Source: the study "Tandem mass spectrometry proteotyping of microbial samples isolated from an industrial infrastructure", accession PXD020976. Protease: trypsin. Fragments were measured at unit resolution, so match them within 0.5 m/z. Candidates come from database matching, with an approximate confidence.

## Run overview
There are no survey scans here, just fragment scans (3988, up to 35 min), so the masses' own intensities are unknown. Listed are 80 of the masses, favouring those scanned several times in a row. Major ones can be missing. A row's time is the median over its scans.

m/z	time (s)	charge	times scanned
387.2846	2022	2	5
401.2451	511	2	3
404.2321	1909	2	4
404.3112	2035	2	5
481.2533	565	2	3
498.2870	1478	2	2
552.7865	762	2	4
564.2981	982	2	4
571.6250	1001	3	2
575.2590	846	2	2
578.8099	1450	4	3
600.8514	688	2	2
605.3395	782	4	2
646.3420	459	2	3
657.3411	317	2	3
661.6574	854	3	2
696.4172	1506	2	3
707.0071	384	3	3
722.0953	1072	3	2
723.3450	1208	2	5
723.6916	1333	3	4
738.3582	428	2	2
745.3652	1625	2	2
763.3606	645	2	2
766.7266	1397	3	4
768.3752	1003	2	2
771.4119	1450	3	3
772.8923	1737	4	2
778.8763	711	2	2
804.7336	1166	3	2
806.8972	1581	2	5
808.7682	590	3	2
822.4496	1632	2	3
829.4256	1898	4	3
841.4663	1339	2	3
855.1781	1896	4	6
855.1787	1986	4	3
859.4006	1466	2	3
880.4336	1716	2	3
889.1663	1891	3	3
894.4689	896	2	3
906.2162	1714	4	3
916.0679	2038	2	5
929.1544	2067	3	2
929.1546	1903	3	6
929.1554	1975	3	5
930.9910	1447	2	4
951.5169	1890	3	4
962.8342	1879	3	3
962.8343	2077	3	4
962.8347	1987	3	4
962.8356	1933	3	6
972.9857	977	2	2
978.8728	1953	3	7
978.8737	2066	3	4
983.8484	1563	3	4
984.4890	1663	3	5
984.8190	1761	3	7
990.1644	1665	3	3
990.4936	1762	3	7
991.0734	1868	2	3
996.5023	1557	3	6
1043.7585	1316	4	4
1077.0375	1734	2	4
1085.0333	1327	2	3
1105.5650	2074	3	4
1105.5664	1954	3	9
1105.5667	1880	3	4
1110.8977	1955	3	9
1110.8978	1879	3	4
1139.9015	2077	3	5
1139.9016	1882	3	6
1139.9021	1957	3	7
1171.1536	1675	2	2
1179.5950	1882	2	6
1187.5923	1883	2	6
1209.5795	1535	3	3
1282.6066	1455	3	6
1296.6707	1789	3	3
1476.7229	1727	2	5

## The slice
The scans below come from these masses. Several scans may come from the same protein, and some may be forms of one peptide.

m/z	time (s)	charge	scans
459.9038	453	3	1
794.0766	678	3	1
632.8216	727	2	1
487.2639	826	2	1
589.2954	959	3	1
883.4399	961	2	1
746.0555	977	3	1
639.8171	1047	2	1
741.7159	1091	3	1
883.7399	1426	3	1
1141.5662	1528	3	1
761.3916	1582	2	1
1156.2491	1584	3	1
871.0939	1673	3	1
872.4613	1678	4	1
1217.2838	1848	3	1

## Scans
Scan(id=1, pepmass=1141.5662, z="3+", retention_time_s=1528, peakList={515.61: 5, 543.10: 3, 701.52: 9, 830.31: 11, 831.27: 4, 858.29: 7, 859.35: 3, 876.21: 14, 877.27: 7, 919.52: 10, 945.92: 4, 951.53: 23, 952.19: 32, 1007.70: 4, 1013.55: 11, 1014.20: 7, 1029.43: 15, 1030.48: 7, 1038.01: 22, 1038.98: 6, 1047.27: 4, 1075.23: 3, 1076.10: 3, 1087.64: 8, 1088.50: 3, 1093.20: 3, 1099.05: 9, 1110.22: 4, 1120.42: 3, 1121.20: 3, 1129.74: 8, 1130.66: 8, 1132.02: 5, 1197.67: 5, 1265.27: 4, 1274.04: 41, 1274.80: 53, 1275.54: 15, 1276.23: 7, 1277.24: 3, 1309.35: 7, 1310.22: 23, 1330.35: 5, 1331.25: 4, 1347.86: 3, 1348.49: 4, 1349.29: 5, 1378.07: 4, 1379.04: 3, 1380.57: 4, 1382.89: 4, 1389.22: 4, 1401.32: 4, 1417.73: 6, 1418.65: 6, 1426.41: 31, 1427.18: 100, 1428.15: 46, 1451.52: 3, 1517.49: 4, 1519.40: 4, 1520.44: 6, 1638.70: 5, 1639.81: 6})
What it could be:
* EALAWPHAPFEVPQAVYDAWDAKGQGQALEK | 0.99
Protein: Transketolase (tkt, A0A2P4REA2, Ralstonia pickettii)
What each peak is:
mz,ion
701.52,y(13)^2
830.31,y(8)
831.27,y(8) 13C
858.29,b(8)-H2O
859.35,b(8)-H2O 13C
876.21,b(8)
877.27,b(8) 13C
951.53,y(26)^3
1013.55,y(27)^3
1029.43,y(10)
1030.48,y(10) 13C
1038.01,y(19)^2 or b(19)-H2O^2
1087.64,y(20)^2
1120.42,b(10)
1197.67,b(21)^2
1274.04,y(23)^2
1348.49,b(12)
1378.07,y(25)^2
1427.18,y(26)^2

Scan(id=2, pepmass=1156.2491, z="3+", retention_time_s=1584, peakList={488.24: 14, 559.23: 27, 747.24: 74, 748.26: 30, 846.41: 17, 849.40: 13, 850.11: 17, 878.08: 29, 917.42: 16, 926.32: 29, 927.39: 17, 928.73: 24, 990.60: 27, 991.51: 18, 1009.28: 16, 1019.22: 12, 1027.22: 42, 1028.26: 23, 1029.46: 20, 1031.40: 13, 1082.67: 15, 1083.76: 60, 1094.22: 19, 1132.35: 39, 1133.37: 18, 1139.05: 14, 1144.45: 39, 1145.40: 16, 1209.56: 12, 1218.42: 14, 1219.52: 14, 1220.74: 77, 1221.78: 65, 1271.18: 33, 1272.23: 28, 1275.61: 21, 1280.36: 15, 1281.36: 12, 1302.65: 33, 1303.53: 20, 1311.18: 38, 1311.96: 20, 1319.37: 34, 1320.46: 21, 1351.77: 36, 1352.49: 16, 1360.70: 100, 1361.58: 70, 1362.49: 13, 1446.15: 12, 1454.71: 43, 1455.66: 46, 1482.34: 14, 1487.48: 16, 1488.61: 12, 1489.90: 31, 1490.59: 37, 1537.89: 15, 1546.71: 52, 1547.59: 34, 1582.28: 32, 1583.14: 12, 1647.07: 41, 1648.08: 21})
What it could be:
* TAGHPEYGITPGVETTTGPLGQGITNAVGMALAER | 0.99
Protein: Transketolase (tkt, A0A2P4REA2, Ralstonia pickettii)
What each peak is:
mz,ion
488.24,y(4)
559.23,y(5)
747.24,y(7)
748.26,y(7) 13C
846.41,y(8)
849.40,y(17)^2
878.08,y(18)^2
917.42,y(9)
926.32,b(9)
927.39,b(9) 13C
928.73,y(19)^2
990.60,b(20)^2
1009.28,b(10)-H2O
1019.22,b(21)^2
1027.22,b(10)
1028.26,b(10) 13C
1031.40,y(10)
1094.22,y(22)^2
1132.35,y(11)
1133.37,y(11) 13C
1209.56,b(25)-H2O^2
1218.42,b(25)^2
1220.74,y(25)^2
1271.18,y(26)^2
1275.61,b(26)^2
1280.36,b(13)
1281.36,b(13) 13C
1302.65,y(13)
1303.53,y(13) 13C
1311.18,b(27)^2
1351.77,b(28)-H2O^2
1360.70,b(28)^2
1454.71,b(30)^2
1487.48,y(15)
1488.61,y(15) 13C
1490.59,b(31)^2
1537.89,b(32)-H2O^2
1546.71,b(32)^2
1582.28,b(33)^2
1647.07,b(34)^2

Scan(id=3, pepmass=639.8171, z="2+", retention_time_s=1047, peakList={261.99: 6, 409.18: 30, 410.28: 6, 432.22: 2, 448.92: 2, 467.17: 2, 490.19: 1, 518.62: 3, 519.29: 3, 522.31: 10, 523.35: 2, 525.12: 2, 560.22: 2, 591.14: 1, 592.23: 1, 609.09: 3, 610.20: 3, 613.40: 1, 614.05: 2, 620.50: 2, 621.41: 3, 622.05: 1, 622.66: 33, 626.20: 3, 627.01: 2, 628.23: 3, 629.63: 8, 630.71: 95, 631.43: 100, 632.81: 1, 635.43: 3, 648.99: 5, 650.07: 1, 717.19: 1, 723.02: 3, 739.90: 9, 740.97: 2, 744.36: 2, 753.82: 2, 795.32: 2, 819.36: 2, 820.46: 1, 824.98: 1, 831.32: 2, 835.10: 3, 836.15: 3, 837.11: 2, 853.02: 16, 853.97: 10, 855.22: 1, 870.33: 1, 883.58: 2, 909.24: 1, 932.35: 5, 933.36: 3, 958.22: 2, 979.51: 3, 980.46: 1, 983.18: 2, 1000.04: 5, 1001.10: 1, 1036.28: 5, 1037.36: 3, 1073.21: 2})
What it could be:
* QNGPSC(cam)LIFSR | 0.99
Protein: Transketolase (tkt, A0A2P4REA2, Ralstonia pickettii)
What each peak is:
mz,ion
261.99,y(2)
409.18,y(3)
410.28,y(3) 13C
522.31,y(4)
523.35,y(4) 13C
626.20,b(6)-H2O
630.71,p-H2O^2
635.43,y(5)
795.32,y(6)
979.51,y(8)
980.46,y(8) 13C

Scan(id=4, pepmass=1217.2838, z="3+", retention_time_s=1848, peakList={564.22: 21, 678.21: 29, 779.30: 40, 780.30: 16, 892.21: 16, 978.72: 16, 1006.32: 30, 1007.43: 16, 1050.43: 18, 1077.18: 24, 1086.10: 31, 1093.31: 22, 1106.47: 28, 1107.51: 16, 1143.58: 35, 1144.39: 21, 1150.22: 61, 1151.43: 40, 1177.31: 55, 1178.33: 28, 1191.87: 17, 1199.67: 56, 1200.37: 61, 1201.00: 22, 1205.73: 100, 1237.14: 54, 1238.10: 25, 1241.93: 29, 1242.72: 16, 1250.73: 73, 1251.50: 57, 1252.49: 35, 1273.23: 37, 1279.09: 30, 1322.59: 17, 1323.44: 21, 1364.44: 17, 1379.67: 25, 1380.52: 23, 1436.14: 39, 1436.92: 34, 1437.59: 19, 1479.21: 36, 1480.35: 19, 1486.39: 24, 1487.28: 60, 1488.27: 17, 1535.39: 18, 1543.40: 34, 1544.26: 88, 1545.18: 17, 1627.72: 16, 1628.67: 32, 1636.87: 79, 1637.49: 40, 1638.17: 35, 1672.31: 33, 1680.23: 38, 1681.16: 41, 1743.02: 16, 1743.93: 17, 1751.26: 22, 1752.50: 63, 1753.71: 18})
What it could be:
* KASQNTLEAYAPVLGELLGGSADLTGSNLTNWSGSK | 0.99
Protein: Transketolase (tkt, A0A2P4REA2, Ralstonia pickettii)
What each peak is:
mz,ion
564.22,y(5)
678.21,y(6)
779.30,y(7)
780.30,y(7) 13C
892.21,y(8)
978.72,b(19)^2
1006.32,y(9)
1007.43,y(9) 13C
1050.43,b(21)^2
1077.18,b(22)-H2O^2
1086.10,b(22)^2
1093.31,y(10)
1106.47,b(10)
1107.51,b(10) 13C
1143.58,b(23)^2
1150.22,y(11)
1177.31,b(11)
1178.33,b(11) 13C
1200.37,b(24)^2
1237.14,y(25)^2
1241.93,b(25)-NH3^2 or b(25)-H2O^2
1250.73,b(25)^2
1279.09,b(26)^2
1322.59,b(27)^2
1364.44,y(13)
1379.67,b(28)^2
1436.14,b(29)^2
1486.39,b(14) or b(30)^2
1544.26,b(31)^2
1627.72,b(32)-H2O^2
1636.87,b(32)^2
1637.49,y(16)
1680.23,b(33)^2
1752.50,b(35)^2

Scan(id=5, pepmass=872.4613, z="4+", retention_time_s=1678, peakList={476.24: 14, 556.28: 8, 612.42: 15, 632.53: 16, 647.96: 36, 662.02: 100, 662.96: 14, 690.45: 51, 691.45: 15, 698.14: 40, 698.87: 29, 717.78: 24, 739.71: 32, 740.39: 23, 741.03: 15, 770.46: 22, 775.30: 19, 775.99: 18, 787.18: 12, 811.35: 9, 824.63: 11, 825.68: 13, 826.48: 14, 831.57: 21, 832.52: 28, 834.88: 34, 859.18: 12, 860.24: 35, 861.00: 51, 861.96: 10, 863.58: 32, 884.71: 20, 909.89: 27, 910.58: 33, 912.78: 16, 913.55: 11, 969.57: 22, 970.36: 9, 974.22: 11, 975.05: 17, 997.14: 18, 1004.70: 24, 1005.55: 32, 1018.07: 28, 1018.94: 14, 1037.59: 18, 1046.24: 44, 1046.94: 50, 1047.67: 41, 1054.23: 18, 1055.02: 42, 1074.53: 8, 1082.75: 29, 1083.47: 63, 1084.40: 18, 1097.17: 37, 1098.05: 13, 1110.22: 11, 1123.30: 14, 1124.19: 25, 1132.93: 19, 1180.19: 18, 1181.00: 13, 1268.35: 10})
What it could be:
* DATNGKPDVVIIATGSEVGLAVGAADQLAAEGIHAR | 0.99
Protein: Transketolase (tkt, A0A2P4REA2, Ralstonia pickettii)
What each peak is:
mz,ion
612.42,b(12)^2
647.96,b(13)^2
662.02,y(13)^2
690.45,y(14)^2
698.14,y(22)^3 or b(14)^2
770.46,b(16)^2
824.63,y(8)
834.88,b(17)^2
860.24,y(18)^2
884.71,b(18)^2
909.89,y(19)^2
969.57,b(20)^2 or a(10)
1018.07,y(21)^2
1046.94,y(22)^2
1055.02,b(22)^2
1083.47,b(23)^2
1097.17,y(23)^2
1132.93,y(24)^2

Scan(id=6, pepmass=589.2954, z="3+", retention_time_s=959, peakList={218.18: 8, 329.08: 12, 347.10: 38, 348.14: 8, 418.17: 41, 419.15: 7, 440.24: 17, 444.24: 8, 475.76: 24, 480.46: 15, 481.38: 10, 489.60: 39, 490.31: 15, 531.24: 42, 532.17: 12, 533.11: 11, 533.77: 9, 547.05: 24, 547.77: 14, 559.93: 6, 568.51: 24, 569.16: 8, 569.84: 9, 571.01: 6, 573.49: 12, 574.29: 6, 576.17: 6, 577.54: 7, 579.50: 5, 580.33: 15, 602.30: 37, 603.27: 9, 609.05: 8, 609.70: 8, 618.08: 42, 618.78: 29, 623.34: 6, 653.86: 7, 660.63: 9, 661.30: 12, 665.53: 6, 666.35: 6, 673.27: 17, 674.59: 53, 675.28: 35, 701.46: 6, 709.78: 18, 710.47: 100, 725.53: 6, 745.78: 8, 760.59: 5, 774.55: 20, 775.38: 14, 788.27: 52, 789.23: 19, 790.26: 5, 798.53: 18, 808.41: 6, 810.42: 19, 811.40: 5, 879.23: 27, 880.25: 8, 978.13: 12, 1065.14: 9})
What it could be:
* AVDGHNVDAVDAAIAEAK | 0.99
Protein: Transketolase (tkt, A0A2P4REA2, Ralstonia pickettii)
What each peak is:
mz,ion
218.18,y(2)
329.08,y(3)-H2O
347.10,y(3)
418.17,y(4)
419.15,y(4) 13C
440.24,b(9)^2
444.24,y(9)^2
489.60,b(10)^2
531.24,y(5)
532.17,y(5) 13C
547.05,b(11)^2
576.17,b(6)-H2O
602.30,y(6)
603.27,y(6) 13C
618.08,b(13)^2
673.27,y(7)
674.59,b(14)^2
701.46,b(15)-H2O^2
710.47,b(15)^2
788.27,y(8)
789.23,y(8) 13C
798.53,y(16)^2
808.41,b(8)
810.42,b(17)^2
879.23,b(9)
880.25,b(9) 13C

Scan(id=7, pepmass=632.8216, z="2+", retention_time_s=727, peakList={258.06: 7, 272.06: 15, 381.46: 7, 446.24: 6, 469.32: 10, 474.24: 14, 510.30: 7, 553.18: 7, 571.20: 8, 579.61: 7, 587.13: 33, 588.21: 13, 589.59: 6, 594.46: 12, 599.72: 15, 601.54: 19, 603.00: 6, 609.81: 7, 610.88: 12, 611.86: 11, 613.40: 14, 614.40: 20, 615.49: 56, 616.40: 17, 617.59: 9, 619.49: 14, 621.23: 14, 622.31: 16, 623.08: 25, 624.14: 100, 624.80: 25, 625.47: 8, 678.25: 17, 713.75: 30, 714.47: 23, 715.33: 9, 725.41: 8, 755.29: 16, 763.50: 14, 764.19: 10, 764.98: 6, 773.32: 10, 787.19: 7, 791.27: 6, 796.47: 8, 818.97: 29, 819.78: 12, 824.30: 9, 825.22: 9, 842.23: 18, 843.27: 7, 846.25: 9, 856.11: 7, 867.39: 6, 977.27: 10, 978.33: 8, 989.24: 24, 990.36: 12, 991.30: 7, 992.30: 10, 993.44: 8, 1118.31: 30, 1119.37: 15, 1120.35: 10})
What it could be:
* MRGELPASFEK | 0.99
Protein: Transketolase (tkt, A0A2P4REA2, Ralstonia pickettii)
What each peak is:
mz,ion
258.06,y(2)-H2O
446.24,a(4)
474.24,b(4)
510.30,y(4)
587.13,b(5)
588.21,b(5) 13C
624.14,p-H2O^2
678.25,y(6)
755.29,b(7)
773.32,y(7)-H2O
791.27,y(7)
824.30,b(8)-H2O
842.23,b(8)
843.27,b(8) 13C
977.27,y(9)
978.33,y(9) 13C
989.24,b(9)
990.36,b(9) 13C
1118.31,b(10)
1119.37,b(10) 13C

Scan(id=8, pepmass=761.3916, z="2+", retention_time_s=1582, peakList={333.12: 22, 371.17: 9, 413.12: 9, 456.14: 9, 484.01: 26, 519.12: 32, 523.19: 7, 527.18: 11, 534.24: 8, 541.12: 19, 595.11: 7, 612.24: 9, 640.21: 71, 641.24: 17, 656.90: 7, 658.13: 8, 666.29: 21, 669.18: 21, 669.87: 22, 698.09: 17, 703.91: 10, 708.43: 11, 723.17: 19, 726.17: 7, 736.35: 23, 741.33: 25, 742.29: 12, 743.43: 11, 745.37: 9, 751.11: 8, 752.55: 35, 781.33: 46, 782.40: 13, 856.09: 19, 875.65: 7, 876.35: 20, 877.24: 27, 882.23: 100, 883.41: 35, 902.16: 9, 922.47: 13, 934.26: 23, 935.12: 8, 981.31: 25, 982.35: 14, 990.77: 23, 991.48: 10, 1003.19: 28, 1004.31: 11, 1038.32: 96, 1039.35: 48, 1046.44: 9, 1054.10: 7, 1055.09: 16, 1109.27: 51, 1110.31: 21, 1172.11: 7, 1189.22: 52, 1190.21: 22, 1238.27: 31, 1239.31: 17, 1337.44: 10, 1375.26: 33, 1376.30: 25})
What it could be:
* IAVEAGVTDFWWK | 0.99
Protein: Transketolase (tkt, A0A2P4REA2, Ralstonia pickettii)
What each peak is:
mz,ion
333.12,y(2)
413.12,b(4)
456.14,a(5)
484.01,b(5)
519.12,y(3)
523.19,b(6)-H2O
541.12,b(6)
640.21,b(7)
641.24,b(7) 13C
666.29,y(4)
669.18,y(11)^2
723.17,b(8)-H2O
741.33,b(8)
742.29,b(8) 13C
752.55,p-H2O^2
781.33,y(5)
782.40,y(5) 13C
856.09,b(9)
882.23,y(6)
883.41,y(6) 13C
981.31,y(7)
982.35,y(7) 13C
1003.19,b(10)
1004.31,b(10) 13C
1038.32,y(8)
1039.35,y(8) 13C
1109.27,y(9)
1110.31,y(9) 13C
1189.22,b(11)
1190.21,b(11) 13C
1238.27,y(10)
1239.31,y(10) 13C
1337.44,y(11)
1375.26,b(12)
1376.30,b(12) 13C

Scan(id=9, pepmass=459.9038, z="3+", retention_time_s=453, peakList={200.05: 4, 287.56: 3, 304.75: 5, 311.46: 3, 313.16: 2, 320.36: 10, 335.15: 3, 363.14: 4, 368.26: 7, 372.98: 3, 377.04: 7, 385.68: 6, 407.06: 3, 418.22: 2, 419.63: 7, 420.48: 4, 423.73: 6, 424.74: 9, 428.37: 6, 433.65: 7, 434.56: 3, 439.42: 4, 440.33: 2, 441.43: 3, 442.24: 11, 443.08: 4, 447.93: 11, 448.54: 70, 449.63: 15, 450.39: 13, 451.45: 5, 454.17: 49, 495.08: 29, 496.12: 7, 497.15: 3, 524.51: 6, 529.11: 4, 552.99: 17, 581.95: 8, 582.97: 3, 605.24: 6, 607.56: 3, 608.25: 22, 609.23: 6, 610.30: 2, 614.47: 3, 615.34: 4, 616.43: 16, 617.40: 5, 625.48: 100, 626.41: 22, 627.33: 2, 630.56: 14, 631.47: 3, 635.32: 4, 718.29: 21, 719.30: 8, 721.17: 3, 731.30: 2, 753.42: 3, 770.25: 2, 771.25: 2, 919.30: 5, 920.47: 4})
What it could be:
* KSDKPTLIC(cam)C(cam)R | 0.99
Protein: Transketolase (tkt, A0A2P4REA2, Ralstonia pickettii)
What each peak is:
mz,ion
313.16,b(3)-H2O
320.36,b(6)-H2O^2
335.15,y(2)
442.24,b(8)^2 or b(4)-NH3
454.17,p-H2O^3
495.08,y(3)
496.12,y(3) 13C
581.95,y(9)^2
608.25,y(4)
609.23,y(4) 13C
616.43,y(10)-H2O^2
625.48,y(10)^2
919.30,y(7)

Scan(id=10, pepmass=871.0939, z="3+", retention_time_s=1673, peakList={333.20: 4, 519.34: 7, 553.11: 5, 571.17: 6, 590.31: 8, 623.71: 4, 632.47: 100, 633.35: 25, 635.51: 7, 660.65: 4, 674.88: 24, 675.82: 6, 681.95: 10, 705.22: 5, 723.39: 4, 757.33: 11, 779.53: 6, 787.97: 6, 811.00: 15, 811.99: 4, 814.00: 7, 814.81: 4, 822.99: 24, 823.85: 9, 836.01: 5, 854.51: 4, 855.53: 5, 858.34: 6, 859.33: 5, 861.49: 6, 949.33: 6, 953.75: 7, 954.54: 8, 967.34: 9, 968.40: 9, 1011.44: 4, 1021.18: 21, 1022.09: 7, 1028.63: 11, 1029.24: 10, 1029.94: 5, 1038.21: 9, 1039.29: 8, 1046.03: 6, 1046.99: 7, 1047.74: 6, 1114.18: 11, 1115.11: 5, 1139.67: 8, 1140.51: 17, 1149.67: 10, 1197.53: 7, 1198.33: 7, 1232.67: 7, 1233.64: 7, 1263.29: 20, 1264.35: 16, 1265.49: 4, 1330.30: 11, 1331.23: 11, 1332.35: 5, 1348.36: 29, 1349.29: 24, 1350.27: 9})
What it could be:
* EALAWPHAPFEVPQAVYDAWDAK | 0.99
Protein: Transketolase (tkt, A0A2P4REA2, Ralstonia pickettii)
What each peak is:
mz,ion
553.11,b(5)-H2O
571.17,b(5)
632.47,y(11)^2
674.88,b(12)^2
681.95,y(12)^2
705.22,y(6)
723.39,b(13)^2
822.99,b(15)^2
953.75,b(17)^2
967.34,y(8)
1011.44,b(18)^2
1021.18,y(9)-NH3 or y(18)^2
1038.21,y(9)
1046.99,b(19)^2
1114.18,y(19)^2
1140.51,y(20)-H2O^2 or b(20)^2
1149.67,y(20)^2
1263.29,y(11)
1264.35,y(11) 13C
1348.36,b(12)
1349.29,b(12) 13C

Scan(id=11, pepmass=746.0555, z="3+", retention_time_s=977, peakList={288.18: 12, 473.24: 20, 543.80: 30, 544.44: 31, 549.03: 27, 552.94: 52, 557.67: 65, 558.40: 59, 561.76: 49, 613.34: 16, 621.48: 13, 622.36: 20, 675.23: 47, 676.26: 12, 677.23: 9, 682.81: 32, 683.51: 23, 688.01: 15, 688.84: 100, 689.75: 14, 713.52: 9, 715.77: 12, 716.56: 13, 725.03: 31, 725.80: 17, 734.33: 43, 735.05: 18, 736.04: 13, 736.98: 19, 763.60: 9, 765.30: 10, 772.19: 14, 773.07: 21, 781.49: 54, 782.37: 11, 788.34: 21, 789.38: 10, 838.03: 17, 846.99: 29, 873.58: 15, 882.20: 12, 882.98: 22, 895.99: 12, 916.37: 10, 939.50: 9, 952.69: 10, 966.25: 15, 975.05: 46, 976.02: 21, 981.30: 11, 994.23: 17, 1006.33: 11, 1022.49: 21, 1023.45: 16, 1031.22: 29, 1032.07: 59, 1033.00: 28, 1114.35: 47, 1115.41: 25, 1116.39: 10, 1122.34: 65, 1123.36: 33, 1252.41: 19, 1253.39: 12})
What it could be:
* TAPALHSNTTQPTQLMANAIR | 0.99
Protein: Transketolase (tkt, A0A2P4REA2, Ralstonia pickettii)
What each peak is:
mz,ion
288.18,y(2)
473.24,y(4)
544.44,y(5)
557.67,y(10)^2
561.76,b(11)^2
675.23,y(6)
676.26,y(6) 13C
688.84,y(19)^3
715.77,b(14)-H2O^2
725.03,b(14)^2
781.49,b(15)^2
788.34,y(7)
789.38,y(7) 13C
846.99,b(16)^2
882.20,b(17)^2
916.37,y(8)
939.50,b(18)^2 or y(17)-H2O^2
975.05,b(19)^2
994.23,b(10)
1022.49,b(20)-H2O^2
1114.35,y(10)
1115.41,y(10) 13C
1122.34,b(11)
1123.36,b(11) 13C

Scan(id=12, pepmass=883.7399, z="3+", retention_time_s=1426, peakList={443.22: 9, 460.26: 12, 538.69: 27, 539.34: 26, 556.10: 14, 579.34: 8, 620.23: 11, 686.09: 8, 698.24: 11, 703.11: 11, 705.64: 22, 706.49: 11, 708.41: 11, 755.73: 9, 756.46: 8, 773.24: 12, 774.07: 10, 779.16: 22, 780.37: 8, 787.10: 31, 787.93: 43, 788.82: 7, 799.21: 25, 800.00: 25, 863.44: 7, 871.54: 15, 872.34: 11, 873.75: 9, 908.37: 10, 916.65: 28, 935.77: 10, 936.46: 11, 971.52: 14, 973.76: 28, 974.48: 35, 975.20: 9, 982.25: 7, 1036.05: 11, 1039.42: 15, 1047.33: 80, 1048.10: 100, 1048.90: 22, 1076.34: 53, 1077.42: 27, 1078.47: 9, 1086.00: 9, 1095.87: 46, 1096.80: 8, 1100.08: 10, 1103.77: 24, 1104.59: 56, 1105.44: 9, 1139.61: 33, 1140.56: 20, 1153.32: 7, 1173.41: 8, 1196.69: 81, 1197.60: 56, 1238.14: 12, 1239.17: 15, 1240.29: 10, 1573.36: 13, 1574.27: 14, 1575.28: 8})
What it could be:
* AWNALFDAYSDRYPAEAEQFER | 0.99
Protein: Transketolase (tkt, A0A2P4REA2, Ralstonia pickettii)
What each peak is:
mz,ion
443.22,b(4)
538.69,y(9)^2
556.10,b(5)
579.34,y(4)
620.23,y(10)^2
686.09,b(6)-NH3
698.24,y(11)^2
703.11,b(6)
705.64,b(12)^2
708.41,y(5)
755.73,y(12)^2
779.16,y(6)
787.10,b(13)^2
799.21,y(13)^2
871.54,b(15)^2
908.37,y(7)
916.65,y(15)^2
935.77,b(16)^2
971.52,b(17)^2
973.76,y(16)^2
1036.05,b(18)^2
1047.33,y(17)^2
1076.34,y(9)
1077.42,y(9) 13C
1100.08,b(19)^2
1103.77,y(18)^2
1139.61,y(19)^2
1173.41,b(20)^2
1196.69,y(20)^2
1238.14,b(21)^2
1239.17,y(10)
1240.29,y(10) 13C
1573.36,b(13)
1574.27,b(13) 13C

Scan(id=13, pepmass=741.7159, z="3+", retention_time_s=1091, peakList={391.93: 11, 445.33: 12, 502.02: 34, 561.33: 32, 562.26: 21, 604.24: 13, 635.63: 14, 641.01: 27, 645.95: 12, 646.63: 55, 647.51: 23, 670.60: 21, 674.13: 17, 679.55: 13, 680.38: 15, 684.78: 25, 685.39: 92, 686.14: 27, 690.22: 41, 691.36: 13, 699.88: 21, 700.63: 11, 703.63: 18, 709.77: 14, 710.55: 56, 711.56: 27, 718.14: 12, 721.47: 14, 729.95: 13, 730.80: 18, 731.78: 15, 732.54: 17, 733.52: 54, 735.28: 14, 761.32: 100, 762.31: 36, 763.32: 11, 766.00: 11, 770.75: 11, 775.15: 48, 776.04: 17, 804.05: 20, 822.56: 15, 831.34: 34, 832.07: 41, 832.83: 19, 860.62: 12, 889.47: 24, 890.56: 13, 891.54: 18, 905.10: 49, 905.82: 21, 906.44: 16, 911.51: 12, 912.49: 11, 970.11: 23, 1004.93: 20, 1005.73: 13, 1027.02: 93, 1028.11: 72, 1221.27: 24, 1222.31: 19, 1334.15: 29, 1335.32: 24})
What it could be:
* AVDEFIEKC(cam)ELKAETIATR | 0.99
Protein: Transketolase (tkt, A0A2P4REA2, Ralstonia pickettii)
What each peak is:
mz,ion
445.33,y(8)^2
502.02,y(9)^2
561.33,y(5)
646.63,y(11)^2 or y(16)^3
685.39,y(17)^3
690.22,y(6)
691.36,y(6) 13C
710.55,y(12)^2
718.14,y(18)^3
761.32,y(7)
762.31,y(7) 13C
775.15,y(13)^2
831.34,y(14)^2
832.07,b(14)^2
889.47,y(8)
890.56,y(8) 13C
905.10,y(15)^2
1027.02,y(17)^2
1221.27,b(10)
1222.31,b(10) 13C

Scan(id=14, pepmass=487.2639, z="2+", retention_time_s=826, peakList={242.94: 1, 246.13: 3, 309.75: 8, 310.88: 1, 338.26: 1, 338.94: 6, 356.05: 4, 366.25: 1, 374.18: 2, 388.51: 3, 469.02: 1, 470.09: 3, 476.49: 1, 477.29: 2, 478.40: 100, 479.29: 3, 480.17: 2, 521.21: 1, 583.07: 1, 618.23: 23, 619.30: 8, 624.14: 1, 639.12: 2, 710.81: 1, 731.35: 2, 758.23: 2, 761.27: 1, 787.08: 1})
What it could be:
* QNLPFQAR | 0.99
Protein: Transketolase (tkt, A0A2P4REA2, Ralstonia pickettii)
What each peak is:
mz,ion
246.13,y(2)
309.75,y(5)^2
374.18,y(3)
478.40,p-H2O^2
618.23,y(5)
619.30,y(5) 13C
731.35,y(6)

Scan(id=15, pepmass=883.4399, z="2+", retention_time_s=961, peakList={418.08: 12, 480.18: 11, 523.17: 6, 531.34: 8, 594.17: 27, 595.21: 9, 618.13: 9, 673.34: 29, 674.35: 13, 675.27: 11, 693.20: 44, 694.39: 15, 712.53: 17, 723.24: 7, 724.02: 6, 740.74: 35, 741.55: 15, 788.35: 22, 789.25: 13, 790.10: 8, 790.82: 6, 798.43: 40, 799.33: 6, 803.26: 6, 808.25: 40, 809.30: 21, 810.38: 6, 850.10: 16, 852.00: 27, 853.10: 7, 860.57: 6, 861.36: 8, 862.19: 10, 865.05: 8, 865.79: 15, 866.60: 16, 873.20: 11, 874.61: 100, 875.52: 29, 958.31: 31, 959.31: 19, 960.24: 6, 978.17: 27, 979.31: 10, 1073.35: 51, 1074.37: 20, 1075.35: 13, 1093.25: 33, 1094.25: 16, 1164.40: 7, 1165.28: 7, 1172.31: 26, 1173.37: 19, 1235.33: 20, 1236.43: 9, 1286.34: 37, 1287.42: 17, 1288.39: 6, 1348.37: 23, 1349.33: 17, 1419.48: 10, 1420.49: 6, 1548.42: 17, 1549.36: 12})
The same neutral mass as scan 6, in a different charge state and at about the same time. Shared peaks include scan 6's b(8), b(13)^2, y(4), y(5), y(7), y(8) and y(16)^2.
What it could be:
* AVDGHNVDAVDAAIAEAK | 0.99
Protein: Transketolase (tkt, A0A2P4REA2, Ralstonia pickettii)
What each peak is:
mz,ion
418.08,y(4)
480.18,b(5)
531.34,y(5)
594.17,b(6)
595.21,b(6) 13C
618.13,b(13)^2
673.34,y(7)
674.35,y(7) 13C
693.20,b(7)
694.39,b(7) 13C
740.74,y(15)^2
788.35,y(8)
789.25,y(8) 13C
798.43,y(16)^2
808.25,b(8)
809.30,b(8) 13C
861.36,b(9)-H2O
862.19,b(9)-NH3
874.61,p-H2O^2
958.31,y(10)
959.31,y(10) 13C
978.17,b(10)
979.31,b(10) 13C
1073.35,y(11)
1074.37,y(11) 13C
1093.25,b(11)
1094.25,b(11) 13C
1164.40,b(12)
1172.31,y(12)
1173.37,y(12) 13C
1235.33,b(13)
1236.43,b(13) 13C
1286.34,y(13)
1287.42,y(13) 13C
1348.37,b(14)
1349.33,b(14) 13C
1419.48,b(15)
1420.49,b(15) 13C
1548.42,b(16)
1549.36,b(16) 13C

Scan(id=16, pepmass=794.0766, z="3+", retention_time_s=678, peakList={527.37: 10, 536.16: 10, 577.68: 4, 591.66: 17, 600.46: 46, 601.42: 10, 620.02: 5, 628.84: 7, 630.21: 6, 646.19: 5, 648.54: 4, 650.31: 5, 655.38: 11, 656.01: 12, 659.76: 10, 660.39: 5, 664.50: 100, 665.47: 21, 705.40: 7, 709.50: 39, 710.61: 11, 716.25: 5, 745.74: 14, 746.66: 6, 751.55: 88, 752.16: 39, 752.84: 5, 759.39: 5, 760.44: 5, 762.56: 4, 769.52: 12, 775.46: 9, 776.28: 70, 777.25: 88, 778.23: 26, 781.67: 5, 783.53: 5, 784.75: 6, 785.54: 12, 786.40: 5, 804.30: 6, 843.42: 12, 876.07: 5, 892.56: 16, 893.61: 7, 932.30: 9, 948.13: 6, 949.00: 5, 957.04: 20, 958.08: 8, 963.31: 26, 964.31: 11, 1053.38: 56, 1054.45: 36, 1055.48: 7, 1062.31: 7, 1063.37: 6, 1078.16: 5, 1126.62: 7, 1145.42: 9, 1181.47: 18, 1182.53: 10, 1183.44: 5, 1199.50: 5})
What it could be:
* GAPNKEGGHDVHGAPLGGVEIAAAR | 0.99
Protein: Transketolase (tkt, A0A2P4REA2, Ralstonia pickettii)
What each peak is:
mz,ion
527.37,y(11)^2
600.46,b(12)^2
628.84,b(13)^2
630.21,y(6)
655.38,b(14)-H2O^2
659.76,y(14)^2
664.50,b(14)^2
709.50,y(15)^2
751.55,y(23)^3
769.52,b(16)^2
843.42,y(9)
876.07,b(19)^2
892.56,y(19)^2
957.04,y(20)^2
963.31,b(10)
964.31,b(10) 13C
1053.38,y(11)
1054.45,y(11) 13C
1062.31,b(11)
1063.37,b(11) 13C
1078.16,y(22)^2
1126.62,y(23)^2
1181.47,y(13)
1182.53,y(13) 13C
1199.50,b(12)

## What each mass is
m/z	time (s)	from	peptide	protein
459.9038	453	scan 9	KSDKPTLIC(cam)C(cam)R	tkt
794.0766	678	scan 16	GAPNKEGGHDVHGAPLGGVEIAAAR	tkt
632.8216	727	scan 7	MRGELPASFEK	tkt
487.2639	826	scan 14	QNLPFQAR	tkt
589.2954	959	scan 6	AVDGHNVDAVDAAIAEAK	tkt
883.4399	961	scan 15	AVDGHNVDAVDAAIAEAK	tkt
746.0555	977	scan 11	TAPALHSNTTQPTQLMANAIR	tkt
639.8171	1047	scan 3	QNGPSC(cam)LIFSR	tkt
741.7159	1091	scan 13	AVDEFIEKC(cam)ELKAETIATR	tkt
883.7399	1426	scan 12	AWNALFDAYSDRYPAEAEQFER	tkt
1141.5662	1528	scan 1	EALAWPHAPFEVPQAVYDAWDAKGQGQALEK	tkt
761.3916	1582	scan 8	IAVEAGVTDFWWK	tkt
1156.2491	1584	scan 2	TAGHPEYGITPGVETTTGPLGQGITNAVGMALAER	tkt
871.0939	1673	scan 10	EALAWPHAPFEVPQAVYDAWDAK	tkt
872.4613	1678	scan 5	DATNGKPDVVIIATGSEVGLAVGAADQLAAEGIHAR	tkt
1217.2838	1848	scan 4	KASQNTLEAYAPVLGELLGGSADLTGSNLTNWSGSK	tkt

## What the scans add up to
- Scans 1, 2, 3, 4, 5, 6, 7, 8, 9, 10, 11, 12, 13, 14, 15 and 16: 15 peptides of Transketolase (tkt, A0A2P4REA2, Ralstonia pickettii). These scans cover residues 2-22, 107-141, 225-253, 259-336, 338-403, 519-537, 554-589 and 618-630 of its 671 residues.